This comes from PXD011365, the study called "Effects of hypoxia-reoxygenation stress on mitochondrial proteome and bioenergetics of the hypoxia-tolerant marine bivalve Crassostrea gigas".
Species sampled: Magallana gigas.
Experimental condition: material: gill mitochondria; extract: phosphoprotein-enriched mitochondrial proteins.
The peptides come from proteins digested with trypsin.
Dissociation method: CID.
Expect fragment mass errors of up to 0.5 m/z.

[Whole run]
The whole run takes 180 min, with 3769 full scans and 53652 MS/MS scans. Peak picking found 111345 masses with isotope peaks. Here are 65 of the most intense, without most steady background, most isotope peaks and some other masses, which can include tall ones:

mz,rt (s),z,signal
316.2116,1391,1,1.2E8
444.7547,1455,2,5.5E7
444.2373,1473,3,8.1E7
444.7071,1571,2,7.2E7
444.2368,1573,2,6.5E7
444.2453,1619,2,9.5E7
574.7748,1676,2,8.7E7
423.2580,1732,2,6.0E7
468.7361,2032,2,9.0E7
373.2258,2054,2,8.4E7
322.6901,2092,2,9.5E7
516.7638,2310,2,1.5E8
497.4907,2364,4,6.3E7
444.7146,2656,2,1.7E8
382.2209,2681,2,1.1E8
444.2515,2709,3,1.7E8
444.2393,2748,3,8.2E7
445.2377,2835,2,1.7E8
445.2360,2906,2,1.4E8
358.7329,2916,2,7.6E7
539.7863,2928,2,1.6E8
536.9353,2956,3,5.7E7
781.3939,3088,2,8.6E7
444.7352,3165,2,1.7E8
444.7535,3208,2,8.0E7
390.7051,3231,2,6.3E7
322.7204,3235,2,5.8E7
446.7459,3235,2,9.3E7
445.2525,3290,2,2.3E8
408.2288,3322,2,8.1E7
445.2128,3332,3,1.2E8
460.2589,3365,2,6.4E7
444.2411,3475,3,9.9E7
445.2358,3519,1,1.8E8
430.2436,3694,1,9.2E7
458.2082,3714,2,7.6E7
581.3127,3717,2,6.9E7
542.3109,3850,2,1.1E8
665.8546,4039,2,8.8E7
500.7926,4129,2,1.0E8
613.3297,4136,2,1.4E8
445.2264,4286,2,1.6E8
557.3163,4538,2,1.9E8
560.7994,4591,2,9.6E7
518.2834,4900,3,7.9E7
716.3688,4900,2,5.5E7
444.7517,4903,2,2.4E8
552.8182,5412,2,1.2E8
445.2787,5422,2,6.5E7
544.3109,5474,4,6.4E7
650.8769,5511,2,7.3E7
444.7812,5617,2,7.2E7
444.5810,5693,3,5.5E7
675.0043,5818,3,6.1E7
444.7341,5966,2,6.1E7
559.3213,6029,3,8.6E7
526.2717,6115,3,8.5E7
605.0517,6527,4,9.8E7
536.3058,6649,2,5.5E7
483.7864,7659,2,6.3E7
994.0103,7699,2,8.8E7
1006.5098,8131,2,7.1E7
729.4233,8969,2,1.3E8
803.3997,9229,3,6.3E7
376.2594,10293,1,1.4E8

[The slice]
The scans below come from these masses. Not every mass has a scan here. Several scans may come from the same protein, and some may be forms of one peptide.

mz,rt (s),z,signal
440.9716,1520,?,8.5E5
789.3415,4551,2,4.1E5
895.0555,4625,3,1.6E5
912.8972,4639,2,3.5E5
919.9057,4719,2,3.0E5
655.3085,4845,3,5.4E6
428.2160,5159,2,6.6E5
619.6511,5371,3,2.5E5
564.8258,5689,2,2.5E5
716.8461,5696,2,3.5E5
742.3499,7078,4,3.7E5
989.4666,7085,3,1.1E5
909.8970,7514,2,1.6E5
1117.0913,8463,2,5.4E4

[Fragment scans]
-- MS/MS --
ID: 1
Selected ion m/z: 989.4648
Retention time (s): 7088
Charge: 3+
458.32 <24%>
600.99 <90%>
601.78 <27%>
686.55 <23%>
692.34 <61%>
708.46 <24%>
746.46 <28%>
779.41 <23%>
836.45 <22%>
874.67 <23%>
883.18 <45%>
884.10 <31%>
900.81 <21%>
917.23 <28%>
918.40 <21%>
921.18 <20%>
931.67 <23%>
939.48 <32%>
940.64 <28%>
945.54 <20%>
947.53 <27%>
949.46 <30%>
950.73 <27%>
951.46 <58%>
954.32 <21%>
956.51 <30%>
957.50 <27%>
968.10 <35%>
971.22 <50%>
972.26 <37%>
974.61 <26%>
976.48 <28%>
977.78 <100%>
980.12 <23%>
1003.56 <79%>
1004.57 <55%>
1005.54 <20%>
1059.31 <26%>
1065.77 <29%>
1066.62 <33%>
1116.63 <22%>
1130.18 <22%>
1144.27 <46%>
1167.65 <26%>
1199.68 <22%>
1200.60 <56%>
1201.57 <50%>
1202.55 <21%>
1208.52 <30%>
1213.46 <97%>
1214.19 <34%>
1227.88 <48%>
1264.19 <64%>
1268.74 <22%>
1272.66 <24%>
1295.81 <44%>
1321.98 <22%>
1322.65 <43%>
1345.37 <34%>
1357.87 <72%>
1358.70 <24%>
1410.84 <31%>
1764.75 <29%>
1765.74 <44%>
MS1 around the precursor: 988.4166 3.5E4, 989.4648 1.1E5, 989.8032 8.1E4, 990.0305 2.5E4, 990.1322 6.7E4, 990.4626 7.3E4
Match: DHAVQEGLDHVGLWNQSMLQSEDVMK
Confidence in the match: confident
Explained peaks: b13^2+ = 686.55 | y6 = 708.46 | b14^2+ = 779.41 | y7 or b15^2+ = 836.45 | y15-H2O^2+ = 874.67 | y15^2+ = 883.18 | b16^2+ = 900.81 | b9-H2O = 947.53 | y8 = 949.46 | y25^3+ = 951.46 | y18^2+ = 1059.31 | b20^2+ = 1130.18 | y20^2+ = 1144.27 | y10 = 1167.65 | y21-H2O^2+ = 1199.68 | y21^2+ = 1208.52 | y22^2+ = 1272.66 | b23^2+ or y11 = 1295.81 | y23^2+ = 1321.98 | b24^2+ = 1345.37 | y24^2+ = 1357.87 | b25^2+ = 1410.84 | y15 = 1765.74

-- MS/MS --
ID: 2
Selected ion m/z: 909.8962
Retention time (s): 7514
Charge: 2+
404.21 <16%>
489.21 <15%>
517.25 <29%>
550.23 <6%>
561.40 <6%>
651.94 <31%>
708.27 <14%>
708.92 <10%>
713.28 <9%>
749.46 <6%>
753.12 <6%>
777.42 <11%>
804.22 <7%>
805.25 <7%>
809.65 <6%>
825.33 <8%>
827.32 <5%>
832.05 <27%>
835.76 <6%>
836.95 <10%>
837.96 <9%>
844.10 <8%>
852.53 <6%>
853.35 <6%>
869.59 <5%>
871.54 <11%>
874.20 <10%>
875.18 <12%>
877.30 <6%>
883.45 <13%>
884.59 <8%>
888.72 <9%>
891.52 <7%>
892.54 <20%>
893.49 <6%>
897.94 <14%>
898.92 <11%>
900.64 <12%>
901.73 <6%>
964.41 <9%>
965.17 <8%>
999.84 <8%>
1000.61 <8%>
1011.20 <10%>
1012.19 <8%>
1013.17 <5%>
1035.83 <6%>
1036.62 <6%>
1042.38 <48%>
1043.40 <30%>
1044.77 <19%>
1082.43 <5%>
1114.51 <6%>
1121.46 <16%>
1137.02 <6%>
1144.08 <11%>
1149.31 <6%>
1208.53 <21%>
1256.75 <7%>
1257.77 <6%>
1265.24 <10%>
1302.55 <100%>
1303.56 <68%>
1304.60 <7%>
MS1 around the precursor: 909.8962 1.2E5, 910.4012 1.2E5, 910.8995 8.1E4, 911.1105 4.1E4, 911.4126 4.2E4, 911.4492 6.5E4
Match: [Gln->pyro-Glu]-QYEIPYPTMYSSDNK
Confidence in the match: confident
Explained peaks: b3 = 404.21 | a4 = 489.21 | b4 = 517.25 | y5 = 550.23 | y11^2+ = 651.94 | y12^2+ = 708.27 | y6 = 713.28 | a6 = 749.46 | b6 = 777.42 | y7-NH3 = 827.32 | y9 = 1042.38 | y9 iso1 = 1043.40 | y11 = 1302.55 | y11 iso1 = 1303.56

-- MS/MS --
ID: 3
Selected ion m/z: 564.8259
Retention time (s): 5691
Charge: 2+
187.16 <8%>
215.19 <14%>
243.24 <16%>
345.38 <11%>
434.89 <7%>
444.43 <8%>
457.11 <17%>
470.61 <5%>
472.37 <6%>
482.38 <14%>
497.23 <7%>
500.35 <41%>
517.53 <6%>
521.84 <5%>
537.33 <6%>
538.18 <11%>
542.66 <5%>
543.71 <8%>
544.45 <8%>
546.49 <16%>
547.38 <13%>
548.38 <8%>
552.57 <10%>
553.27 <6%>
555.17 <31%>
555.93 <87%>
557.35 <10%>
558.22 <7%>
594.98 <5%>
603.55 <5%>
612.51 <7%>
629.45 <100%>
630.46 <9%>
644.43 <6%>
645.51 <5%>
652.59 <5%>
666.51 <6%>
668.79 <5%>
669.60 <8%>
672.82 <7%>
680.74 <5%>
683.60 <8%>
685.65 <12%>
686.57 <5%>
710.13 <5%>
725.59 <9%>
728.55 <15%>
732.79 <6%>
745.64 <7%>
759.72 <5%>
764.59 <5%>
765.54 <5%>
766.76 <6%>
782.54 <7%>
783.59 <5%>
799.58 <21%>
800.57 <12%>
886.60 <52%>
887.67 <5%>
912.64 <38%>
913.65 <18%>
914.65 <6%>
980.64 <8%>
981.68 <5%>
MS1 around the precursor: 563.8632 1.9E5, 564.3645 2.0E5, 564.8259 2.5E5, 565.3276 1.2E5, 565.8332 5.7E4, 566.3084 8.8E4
Match: LESAVPLLMR
Confidence in the match: confident
Explained peaks: a2 = 215.19 | b2 = 243.24 | a5 = 472.37 | b5-H2O = 482.38 | b5 = 500.35 | p-H2O^2+ = 555.93 | y5-NH3 = 612.51 | y5 = 629.45 | y5 iso1 = 630.46 | y6 = 728.55 | y7-NH3 = 782.54 | y7 = 799.58 | y7 iso1 = 800.57 | y8 = 886.60 | y8 iso1 = 887.67

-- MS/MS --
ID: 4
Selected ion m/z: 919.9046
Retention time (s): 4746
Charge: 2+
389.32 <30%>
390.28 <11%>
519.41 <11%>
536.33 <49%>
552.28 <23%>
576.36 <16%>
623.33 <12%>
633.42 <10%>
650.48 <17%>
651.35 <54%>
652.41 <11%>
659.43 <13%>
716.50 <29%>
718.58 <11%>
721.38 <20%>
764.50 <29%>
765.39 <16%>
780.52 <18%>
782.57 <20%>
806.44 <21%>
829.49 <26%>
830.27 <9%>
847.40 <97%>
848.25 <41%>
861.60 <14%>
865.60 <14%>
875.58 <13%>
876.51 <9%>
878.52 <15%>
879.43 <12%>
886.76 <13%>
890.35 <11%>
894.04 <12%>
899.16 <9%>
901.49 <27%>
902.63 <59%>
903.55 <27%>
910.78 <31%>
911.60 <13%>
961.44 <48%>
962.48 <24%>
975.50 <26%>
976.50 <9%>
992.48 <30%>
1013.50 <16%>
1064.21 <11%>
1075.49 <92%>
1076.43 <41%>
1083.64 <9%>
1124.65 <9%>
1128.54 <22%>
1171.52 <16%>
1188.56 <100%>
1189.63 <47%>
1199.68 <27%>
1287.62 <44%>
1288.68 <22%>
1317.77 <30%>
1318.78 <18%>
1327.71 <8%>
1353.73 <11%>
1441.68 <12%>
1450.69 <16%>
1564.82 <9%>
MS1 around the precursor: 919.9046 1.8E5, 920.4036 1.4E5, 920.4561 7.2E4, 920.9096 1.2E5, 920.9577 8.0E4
Match: C[Carbamidomethyl]DLYVINNPC[Propionamide]GENEK
Confidence in the match: leaning
Explained peaks: b3 = 389.32 | y3 = 390.28 | y4 = 519.41 | b4 = 552.28 | y5 = 576.36 | a5 = 623.33 | b5 = 651.35 | b5 iso1 = 652.41 | b6 = 764.50 | b6 iso1 = 765.39 | y13^2+ = 782.57 | y7 = 847.40 | y7 iso1 = 848.25 | b7 = 878.52 | p-H2O^2+ = 910.78 | y8 = 961.44 | y8 iso1 = 962.48 | b8-NH3 = 975.50 | b8-NH3 iso1 = 976.50 | b8 = 992.48 | y9 = 1075.49 | y9 iso1 = 1076.43 | y10-NH3 = 1171.52 | y10 = 1188.56 | y10 iso1 = 1189.63 | y11 = 1287.62 | y11 iso1 = 1288.68 | y12 = 1450.69

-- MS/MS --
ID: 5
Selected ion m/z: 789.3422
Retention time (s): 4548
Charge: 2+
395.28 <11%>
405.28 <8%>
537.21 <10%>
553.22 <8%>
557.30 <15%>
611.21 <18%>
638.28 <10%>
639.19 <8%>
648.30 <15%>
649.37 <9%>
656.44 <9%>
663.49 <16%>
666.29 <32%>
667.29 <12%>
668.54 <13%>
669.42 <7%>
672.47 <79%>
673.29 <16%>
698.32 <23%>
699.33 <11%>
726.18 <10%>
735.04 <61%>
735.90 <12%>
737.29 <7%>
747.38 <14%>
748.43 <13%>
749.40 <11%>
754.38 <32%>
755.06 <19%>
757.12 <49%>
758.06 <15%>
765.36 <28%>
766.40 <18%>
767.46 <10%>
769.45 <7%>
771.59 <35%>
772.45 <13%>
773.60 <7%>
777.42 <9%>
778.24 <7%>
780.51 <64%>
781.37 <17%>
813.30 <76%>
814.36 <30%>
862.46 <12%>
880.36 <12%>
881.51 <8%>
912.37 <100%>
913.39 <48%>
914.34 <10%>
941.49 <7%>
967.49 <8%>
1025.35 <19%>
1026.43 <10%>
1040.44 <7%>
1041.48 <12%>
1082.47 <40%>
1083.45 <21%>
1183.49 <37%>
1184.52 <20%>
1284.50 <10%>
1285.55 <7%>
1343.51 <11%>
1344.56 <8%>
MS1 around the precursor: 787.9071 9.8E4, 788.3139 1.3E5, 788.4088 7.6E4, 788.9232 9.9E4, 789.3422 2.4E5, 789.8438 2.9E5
Match: AYC[Carbamidomethyl]TGIVDSSDDFK
Confidence in the match: confident
Explained peaks: b5 = 553.22 | y5 = 611.21 | a6 = 638.28 | b6-H2O = 648.30 | b6 = 666.29 | b6 iso1 = 667.29 | y12^2+ = 672.47 | y6 = 698.32 | y6 iso1 = 699.33 | a7 = 737.29 | b7-H2O = 747.38 | b7 = 765.36 | b7 iso1 = 766.40 | p-H2O^2+ = 780.51 | y7 = 813.30 | y7 iso1 = 814.36 | b8 = 880.36 | b8 iso1 = 881.51 | y8 = 912.37 | y8 iso1 = 913.39 | b9 = 967.49 | y9 = 1025.35 | y9 iso1 = 1026.43 | y10 = 1082.47 | y10 iso1 = 1083.45 | y11 = 1183.49 | y11 iso1 = 1184.52 | b12 = 1284.50 | b12 iso1 = 1285.55 | y12 = 1343.51 | y12 iso1 = 1344.56

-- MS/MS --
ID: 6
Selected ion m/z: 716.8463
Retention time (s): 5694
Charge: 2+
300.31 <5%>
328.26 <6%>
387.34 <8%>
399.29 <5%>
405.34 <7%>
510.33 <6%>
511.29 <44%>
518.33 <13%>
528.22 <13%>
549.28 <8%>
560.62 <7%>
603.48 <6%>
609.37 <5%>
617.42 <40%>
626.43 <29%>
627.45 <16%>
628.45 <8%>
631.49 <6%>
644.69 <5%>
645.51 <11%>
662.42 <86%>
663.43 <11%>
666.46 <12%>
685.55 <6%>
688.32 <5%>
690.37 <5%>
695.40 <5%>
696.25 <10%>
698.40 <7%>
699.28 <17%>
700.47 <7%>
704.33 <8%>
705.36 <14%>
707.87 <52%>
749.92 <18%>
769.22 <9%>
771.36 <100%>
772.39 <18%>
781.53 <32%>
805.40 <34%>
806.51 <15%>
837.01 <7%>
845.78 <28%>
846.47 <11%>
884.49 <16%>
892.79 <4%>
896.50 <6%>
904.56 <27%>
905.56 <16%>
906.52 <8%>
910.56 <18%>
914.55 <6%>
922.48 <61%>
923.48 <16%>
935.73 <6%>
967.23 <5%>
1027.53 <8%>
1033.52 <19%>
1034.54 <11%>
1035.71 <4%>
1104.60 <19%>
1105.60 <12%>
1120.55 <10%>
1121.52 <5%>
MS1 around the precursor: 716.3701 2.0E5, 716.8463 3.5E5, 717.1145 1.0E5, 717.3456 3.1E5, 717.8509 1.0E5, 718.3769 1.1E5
Match: KQYEIPYPTMY
Confidence in the match: confident
Explained peaks: b8^2+ = 510.33 | y4 = 511.29 | b4 = 549.28 | b10^2+ = 626.43 | b5 = 662.42 | b5 iso1 = 663.43 | p-H2O^2+ = 707.87 | y6 = 771.36 | y6 iso1 = 772.39 | y7 = 884.49 | b7-H2O = 904.56 | b7-H2O iso1 = 905.56 | b7 = 922.48 | b7 iso1 = 923.48 | b9 = 1120.55 | b9 iso1 = 1121.52

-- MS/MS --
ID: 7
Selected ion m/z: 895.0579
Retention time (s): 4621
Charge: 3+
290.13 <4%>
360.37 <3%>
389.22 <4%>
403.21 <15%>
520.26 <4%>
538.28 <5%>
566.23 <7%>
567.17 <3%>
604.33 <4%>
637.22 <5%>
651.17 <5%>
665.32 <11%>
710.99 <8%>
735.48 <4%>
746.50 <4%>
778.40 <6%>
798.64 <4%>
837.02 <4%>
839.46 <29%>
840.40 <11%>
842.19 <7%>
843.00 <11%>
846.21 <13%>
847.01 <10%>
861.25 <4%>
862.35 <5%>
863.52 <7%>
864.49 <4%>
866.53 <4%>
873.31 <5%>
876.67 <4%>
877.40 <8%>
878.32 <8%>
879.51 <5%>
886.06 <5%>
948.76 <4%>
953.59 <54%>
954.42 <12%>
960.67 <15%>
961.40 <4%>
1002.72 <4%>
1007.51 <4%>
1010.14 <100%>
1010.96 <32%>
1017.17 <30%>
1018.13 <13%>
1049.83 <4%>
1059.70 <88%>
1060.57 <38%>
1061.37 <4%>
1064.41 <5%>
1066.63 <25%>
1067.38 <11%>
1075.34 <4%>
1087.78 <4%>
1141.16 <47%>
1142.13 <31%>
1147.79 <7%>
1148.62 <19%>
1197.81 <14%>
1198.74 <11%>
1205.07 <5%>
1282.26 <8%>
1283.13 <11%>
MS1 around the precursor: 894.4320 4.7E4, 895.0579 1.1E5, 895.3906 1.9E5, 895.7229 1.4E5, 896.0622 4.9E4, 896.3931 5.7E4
Match: C[Propionamide]DLYVINNPC[Carbamidomethyl]GENEKC[Carbamidomethyl]VEDNAR
Confidence in the match: tentative
Explained peaks: b2 = 290.13 | y3 = 360.37 | b3 = 403.21 | b4 = 566.23 | b4 iso1 = 567.17 | y5 = 604.33 | b5 = 665.32 | y12^2+ = 710.99 | b6 = 778.40 | y14^2+ = 839.46 | y7 = 863.52 | y7 iso1 = 864.49 | y16^2+ = 953.59 | y17^2+ = 1010.14 | y18^2+ = 1059.70 | y19^2+ = 1141.16 | y20^2+ = 1197.81

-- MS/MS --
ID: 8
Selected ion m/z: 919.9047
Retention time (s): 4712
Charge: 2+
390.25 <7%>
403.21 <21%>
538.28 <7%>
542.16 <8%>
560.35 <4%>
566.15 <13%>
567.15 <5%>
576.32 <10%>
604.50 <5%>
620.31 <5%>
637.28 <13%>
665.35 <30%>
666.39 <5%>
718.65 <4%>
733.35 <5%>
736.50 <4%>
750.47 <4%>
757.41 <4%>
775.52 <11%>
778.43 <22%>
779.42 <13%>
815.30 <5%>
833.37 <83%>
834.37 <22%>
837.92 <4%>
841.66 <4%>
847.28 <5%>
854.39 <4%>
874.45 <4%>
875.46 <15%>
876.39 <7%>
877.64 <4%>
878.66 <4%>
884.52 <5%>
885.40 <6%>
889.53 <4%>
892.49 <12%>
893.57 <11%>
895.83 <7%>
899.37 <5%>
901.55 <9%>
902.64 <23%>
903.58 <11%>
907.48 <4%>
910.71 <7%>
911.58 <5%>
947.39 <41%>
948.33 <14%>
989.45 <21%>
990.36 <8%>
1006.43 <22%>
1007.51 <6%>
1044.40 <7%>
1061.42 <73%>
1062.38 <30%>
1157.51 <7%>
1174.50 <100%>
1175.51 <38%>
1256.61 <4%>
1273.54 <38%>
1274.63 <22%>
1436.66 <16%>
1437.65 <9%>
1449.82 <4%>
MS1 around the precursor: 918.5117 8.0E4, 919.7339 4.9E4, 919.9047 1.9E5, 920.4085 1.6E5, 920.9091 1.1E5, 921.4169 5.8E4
Match: none found

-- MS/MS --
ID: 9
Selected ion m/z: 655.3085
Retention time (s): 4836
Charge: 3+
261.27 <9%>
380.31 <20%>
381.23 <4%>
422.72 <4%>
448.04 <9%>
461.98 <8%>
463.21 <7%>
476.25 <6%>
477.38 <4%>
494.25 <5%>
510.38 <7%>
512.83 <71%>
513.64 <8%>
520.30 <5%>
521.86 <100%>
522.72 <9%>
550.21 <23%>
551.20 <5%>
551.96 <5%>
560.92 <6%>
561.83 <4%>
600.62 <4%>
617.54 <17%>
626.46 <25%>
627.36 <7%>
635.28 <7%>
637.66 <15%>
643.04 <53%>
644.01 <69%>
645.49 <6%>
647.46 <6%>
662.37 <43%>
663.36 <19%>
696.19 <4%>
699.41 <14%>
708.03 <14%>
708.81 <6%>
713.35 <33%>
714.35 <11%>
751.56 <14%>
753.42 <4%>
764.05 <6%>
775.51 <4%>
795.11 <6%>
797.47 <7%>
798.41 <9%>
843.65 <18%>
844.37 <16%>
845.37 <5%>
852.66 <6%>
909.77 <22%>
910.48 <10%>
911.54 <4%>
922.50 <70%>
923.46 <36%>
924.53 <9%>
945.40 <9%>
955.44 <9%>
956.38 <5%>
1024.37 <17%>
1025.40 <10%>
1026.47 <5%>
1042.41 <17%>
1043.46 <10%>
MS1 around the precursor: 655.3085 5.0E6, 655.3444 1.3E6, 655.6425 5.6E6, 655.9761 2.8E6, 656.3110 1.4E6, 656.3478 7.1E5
Against scan 6, the neutral mass is about 531.23 Da heavier. Recurring here: that scan's b5, b7, b8^2+ and b10^2+. Moved by the same mass: that scan's y4 to 1042.41 (y9 here).
Match: KQYEIPYPTMYSSDNK
Confidence in the match: confident
Explained peaks: y2 = 261.27 | b6^2+ = 380.31 | y7^2+ = 422.72 | b7^2+ = 461.98 | b8^2+ = 510.38 | y9-H2O^2+ = 512.83 | y9^2+ = 521.86 | y5 = 550.21 | y5 iso1 = 551.20 | b9^2+ = 560.92 | b10-H2O^2+ = 617.54 | b10^2+ = 626.46 | y11-H2O^2+ = 643.04 | b5 = 662.37 | b5 iso1 = 663.36 | b11^2+ = 708.03 | y6 = 713.35 | y6 iso1 = 714.35 | b12^2+ = 751.56 | b13^2+ = 795.11 | y7 = 844.37 | b7 = 922.50 | b7 iso1 = 923.46 | y8 = 945.40 | y9 = 1042.41 | y9 iso1 = 1043.46

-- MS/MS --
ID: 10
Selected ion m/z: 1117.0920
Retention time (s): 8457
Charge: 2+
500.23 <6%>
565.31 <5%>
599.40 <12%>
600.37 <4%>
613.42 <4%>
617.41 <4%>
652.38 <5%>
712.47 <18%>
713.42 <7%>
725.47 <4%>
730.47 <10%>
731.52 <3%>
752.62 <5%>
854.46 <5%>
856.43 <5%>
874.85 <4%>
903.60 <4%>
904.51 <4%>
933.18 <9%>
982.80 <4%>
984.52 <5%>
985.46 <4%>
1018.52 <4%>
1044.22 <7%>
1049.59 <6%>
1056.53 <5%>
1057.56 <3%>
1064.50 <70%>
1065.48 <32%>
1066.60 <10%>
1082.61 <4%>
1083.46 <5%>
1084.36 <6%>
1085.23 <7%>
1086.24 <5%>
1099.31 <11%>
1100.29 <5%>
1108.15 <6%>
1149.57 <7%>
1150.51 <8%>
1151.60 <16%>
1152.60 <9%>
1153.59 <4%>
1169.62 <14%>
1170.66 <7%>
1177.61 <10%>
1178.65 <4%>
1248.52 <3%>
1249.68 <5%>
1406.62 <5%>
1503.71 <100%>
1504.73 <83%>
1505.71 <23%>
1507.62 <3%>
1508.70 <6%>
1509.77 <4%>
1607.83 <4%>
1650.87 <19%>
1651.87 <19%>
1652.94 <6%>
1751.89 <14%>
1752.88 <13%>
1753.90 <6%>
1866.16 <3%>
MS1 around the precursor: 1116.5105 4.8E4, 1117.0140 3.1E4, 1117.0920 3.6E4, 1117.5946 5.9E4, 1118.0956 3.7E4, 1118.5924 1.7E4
Match: unassigned

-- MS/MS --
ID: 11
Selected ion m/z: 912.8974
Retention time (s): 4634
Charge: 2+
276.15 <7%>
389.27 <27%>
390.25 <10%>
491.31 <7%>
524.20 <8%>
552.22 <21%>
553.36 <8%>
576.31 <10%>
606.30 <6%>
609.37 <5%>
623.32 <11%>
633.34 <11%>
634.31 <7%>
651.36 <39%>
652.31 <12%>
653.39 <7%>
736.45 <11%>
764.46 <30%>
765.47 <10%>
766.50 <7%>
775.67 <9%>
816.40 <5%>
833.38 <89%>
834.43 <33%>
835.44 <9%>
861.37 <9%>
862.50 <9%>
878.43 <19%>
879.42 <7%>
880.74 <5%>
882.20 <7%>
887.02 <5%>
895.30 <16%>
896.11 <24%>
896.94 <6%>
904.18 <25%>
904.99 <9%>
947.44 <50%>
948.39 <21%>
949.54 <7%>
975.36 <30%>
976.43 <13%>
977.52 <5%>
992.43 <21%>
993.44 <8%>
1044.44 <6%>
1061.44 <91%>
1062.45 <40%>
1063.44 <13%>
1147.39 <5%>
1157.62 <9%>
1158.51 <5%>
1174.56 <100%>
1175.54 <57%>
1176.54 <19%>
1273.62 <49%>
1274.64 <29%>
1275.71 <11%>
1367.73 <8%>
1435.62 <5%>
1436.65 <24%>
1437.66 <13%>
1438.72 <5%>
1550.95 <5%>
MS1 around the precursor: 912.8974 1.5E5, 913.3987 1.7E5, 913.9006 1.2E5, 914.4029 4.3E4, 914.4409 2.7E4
Match: C[Carbamidomethyl]DLYVINNPC[Carbamidomethyl]GENEK
Confidence in the match: confident
Explained peaks: b3 = 389.27 | y3 = 390.25 | a4 = 524.20 | b4 = 552.22 | b4 iso1 = 553.36 | y5 = 576.31 | a5 = 623.32 | b5-H2O = 633.34 | b5 = 651.36 | b5 iso1 = 652.31 | a6 or y6 = 736.45 | b6 = 764.46 | b6 iso1 = 765.47 | y13^2+ = 775.67 | y7-NH3 = 816.40 | y7 = 833.38 | y7 iso1 = 834.43 | b7-NH3 = 861.37 | b7 = 878.43 | b7 iso1 = 879.42 | p-H2O^2+ = 904.18 | y8 = 947.44 | y8 iso1 = 948.39 | b8 = 992.43 | b8 iso1 = 993.44 | y9-NH3 = 1044.44 | y9 = 1061.44 | y9 iso1 = 1062.45 | y10-NH3 = 1157.62 | y10-NH3 iso1 = 1158.51 | y10 = 1174.56 | y10 iso1 = 1175.54 | y11 = 1273.62 | y11 iso1 = 1274.64 | b12 = 1435.62 | y12 = 1436.65 | y12 iso1 = 1437.66

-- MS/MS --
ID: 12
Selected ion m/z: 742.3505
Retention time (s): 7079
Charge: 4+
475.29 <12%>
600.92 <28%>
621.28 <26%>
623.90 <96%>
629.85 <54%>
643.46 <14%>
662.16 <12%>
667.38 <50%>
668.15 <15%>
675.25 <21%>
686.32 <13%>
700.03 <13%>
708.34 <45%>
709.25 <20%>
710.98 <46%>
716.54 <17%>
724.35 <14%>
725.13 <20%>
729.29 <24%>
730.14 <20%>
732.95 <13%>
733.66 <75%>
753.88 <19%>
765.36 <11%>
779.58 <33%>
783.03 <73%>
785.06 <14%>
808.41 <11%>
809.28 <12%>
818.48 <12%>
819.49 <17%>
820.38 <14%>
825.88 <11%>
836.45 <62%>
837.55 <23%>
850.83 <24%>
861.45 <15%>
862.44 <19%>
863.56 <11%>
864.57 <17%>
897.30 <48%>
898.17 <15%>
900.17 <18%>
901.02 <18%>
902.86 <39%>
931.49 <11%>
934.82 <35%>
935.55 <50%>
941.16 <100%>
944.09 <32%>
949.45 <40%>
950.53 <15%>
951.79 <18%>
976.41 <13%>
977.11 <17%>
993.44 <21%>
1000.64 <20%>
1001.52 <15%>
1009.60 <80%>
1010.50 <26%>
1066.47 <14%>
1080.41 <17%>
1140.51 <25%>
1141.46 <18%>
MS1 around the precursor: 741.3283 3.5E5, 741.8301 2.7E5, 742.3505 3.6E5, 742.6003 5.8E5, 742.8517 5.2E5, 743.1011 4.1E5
The same neutral mass as scan 1, in a different charge state and at about the same time. Shared peaks include that scan's b13^2+, b14^2+, y6 and y8.
Match: DHAVQEGLDHVGLWNQSMLQSEDVMK
Confidence in the match: confident
Explained peaks: y4-NH3 or y8^2+ = 475.29 | y5 = 621.28 | b12^2+ or b17^3+ = 629.85 | b13^2+ = 686.32 | y6 = 708.34 | y6 iso1 = 709.25 | b19^3+ = 710.98 | b14^2+ = 779.58 | b21^3+ = 783.03 | y7 or b15^2+ = 836.45 | b24^3+ = 897.30 | y8-H2O = 931.49 | b25^3+ = 941.16 | b17^2+ = 944.09 | y8 = 949.45 | y8 iso1 = 950.53 | b18-H2O^2+ = 1000.64 | b18^2+ = 1009.60 | y9 = 1080.41

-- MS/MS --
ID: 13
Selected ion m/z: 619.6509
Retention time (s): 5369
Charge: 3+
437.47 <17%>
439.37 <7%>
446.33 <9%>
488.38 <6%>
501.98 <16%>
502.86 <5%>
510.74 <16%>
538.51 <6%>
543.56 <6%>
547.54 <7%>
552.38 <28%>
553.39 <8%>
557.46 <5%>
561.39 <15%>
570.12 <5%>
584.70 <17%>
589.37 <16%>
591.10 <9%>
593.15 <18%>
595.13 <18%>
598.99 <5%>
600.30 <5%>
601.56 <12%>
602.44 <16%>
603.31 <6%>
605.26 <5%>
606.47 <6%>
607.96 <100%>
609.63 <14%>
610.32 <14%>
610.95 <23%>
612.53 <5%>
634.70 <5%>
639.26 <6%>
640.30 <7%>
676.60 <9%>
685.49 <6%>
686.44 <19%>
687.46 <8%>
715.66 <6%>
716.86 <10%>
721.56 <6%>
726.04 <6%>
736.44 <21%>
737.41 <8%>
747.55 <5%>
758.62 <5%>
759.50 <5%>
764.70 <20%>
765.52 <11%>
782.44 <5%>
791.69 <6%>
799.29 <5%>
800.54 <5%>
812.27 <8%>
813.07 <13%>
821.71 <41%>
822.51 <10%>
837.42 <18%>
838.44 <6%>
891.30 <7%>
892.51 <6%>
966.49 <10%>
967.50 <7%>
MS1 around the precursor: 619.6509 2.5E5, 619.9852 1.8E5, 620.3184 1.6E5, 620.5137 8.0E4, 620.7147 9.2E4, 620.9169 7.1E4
Match: NTIRDYQETFTVIEK
Confidence in the match: confident
Explained peaks: b7^2+ = 446.33 | y4 = 488.38 | b8^2+ = 510.74 | b9-H2O^2+ = 552.38 | b9^2+ = 561.39 | y5 = 589.37 | b5 = 600.30 | b11^2+ = 685.49 | y6 = 736.44 | y6 iso1 = 737.41 | y13^2+ = 821.71 | y7 = 837.42 | y7 iso1 = 838.44 | b7 = 891.30 | y8 = 966.49 | y8 iso1 = 967.50

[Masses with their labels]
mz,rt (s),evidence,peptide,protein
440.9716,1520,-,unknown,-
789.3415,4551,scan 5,AYC[Carbamidomethyl]TGIVDSSDDFK,Fibrillin-1 (A0A8W8NHU5)
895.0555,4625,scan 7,C[Propionamide]DLYVINNPC[Carbamidomethyl]GENEKC[Carbamidomethyl]VEDNAR (only a guess),"Fibrillin-1 (A0A8W8NHU5), if the peptide is right"
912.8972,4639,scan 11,C[Carbamidomethyl]DLYVINNPC[Carbamidomethyl]GENEK,Fibrillin-1 (A0A8W8NHU5)
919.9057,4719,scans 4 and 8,C[Carbamidomethyl]DLYVINNPC[Propionamide]GENEK (uncertain),"Fibrillin-1 (A0A8W8NHU5), if the peptide is right"
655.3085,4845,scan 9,KQYEIPYPTMYSSDNK,"Glutathione S-transferase 3, mitochondrial (A0A8W8KKF6)"
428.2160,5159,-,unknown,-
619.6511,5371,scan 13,NTIRDYQETFTVIEK,"Delta(3,5)-Delta(2,4)-dienoyl-CoA isomerase, mitochondrial (A0A8W8HWJ5)"
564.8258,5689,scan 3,LESAVPLLMR,"Ribose-phosphate pyrophosphokinase 3, mitochondrial (K1Q645)"
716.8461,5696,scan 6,KQYEIPYPTMY,"Glutathione S-transferase 3, mitochondrial (A0A8W8KKF6)"
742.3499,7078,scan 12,DHAVQEGLDHVGLWNQSMLQSEDVMK,"Delta(3,5)-Delta(2,4)-dienoyl-CoA isomerase, mitochondrial (A0A8W8HWJ5)"
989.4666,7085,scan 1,DHAVQEGLDHVGLWNQSMLQSEDVMK,"Delta(3,5)-Delta(2,4)-dienoyl-CoA isomerase, mitochondrial (A0A8W8HWJ5)"
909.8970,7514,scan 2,[Gln->pyro-Glu]-QYEIPYPTMYSSDNK,"Glutathione S-transferase 3, mitochondrial (A0A8W8KKF6)"
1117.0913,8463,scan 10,unknown,-

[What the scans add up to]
- Scans 1, 12 and 13: 2 peptides of Delta(3,5)-Delta(2,4)-dienoyl-CoA isomerase, mitochondrial (A0A8W8HWJ5, Magallana gigas). These scans cover residues 135-149 and 275-300 of its 316 residues.
- Scans 2, 6 and 9: 3 peptides of Glutathione S-transferase 3, mitochondrial (A0A8W8KKF6, Magallana gigas). These scans cover residues 41-56 of its 146 residues.
- Scans 5 and 11: 2 peptides of Fibrillin-1 (A0A8W8NHU5, Magallana gigas). These scans cover residues 2750-2764 and 2772-2785 of its 2937 residues. Scans 4 and 7 may belong here too.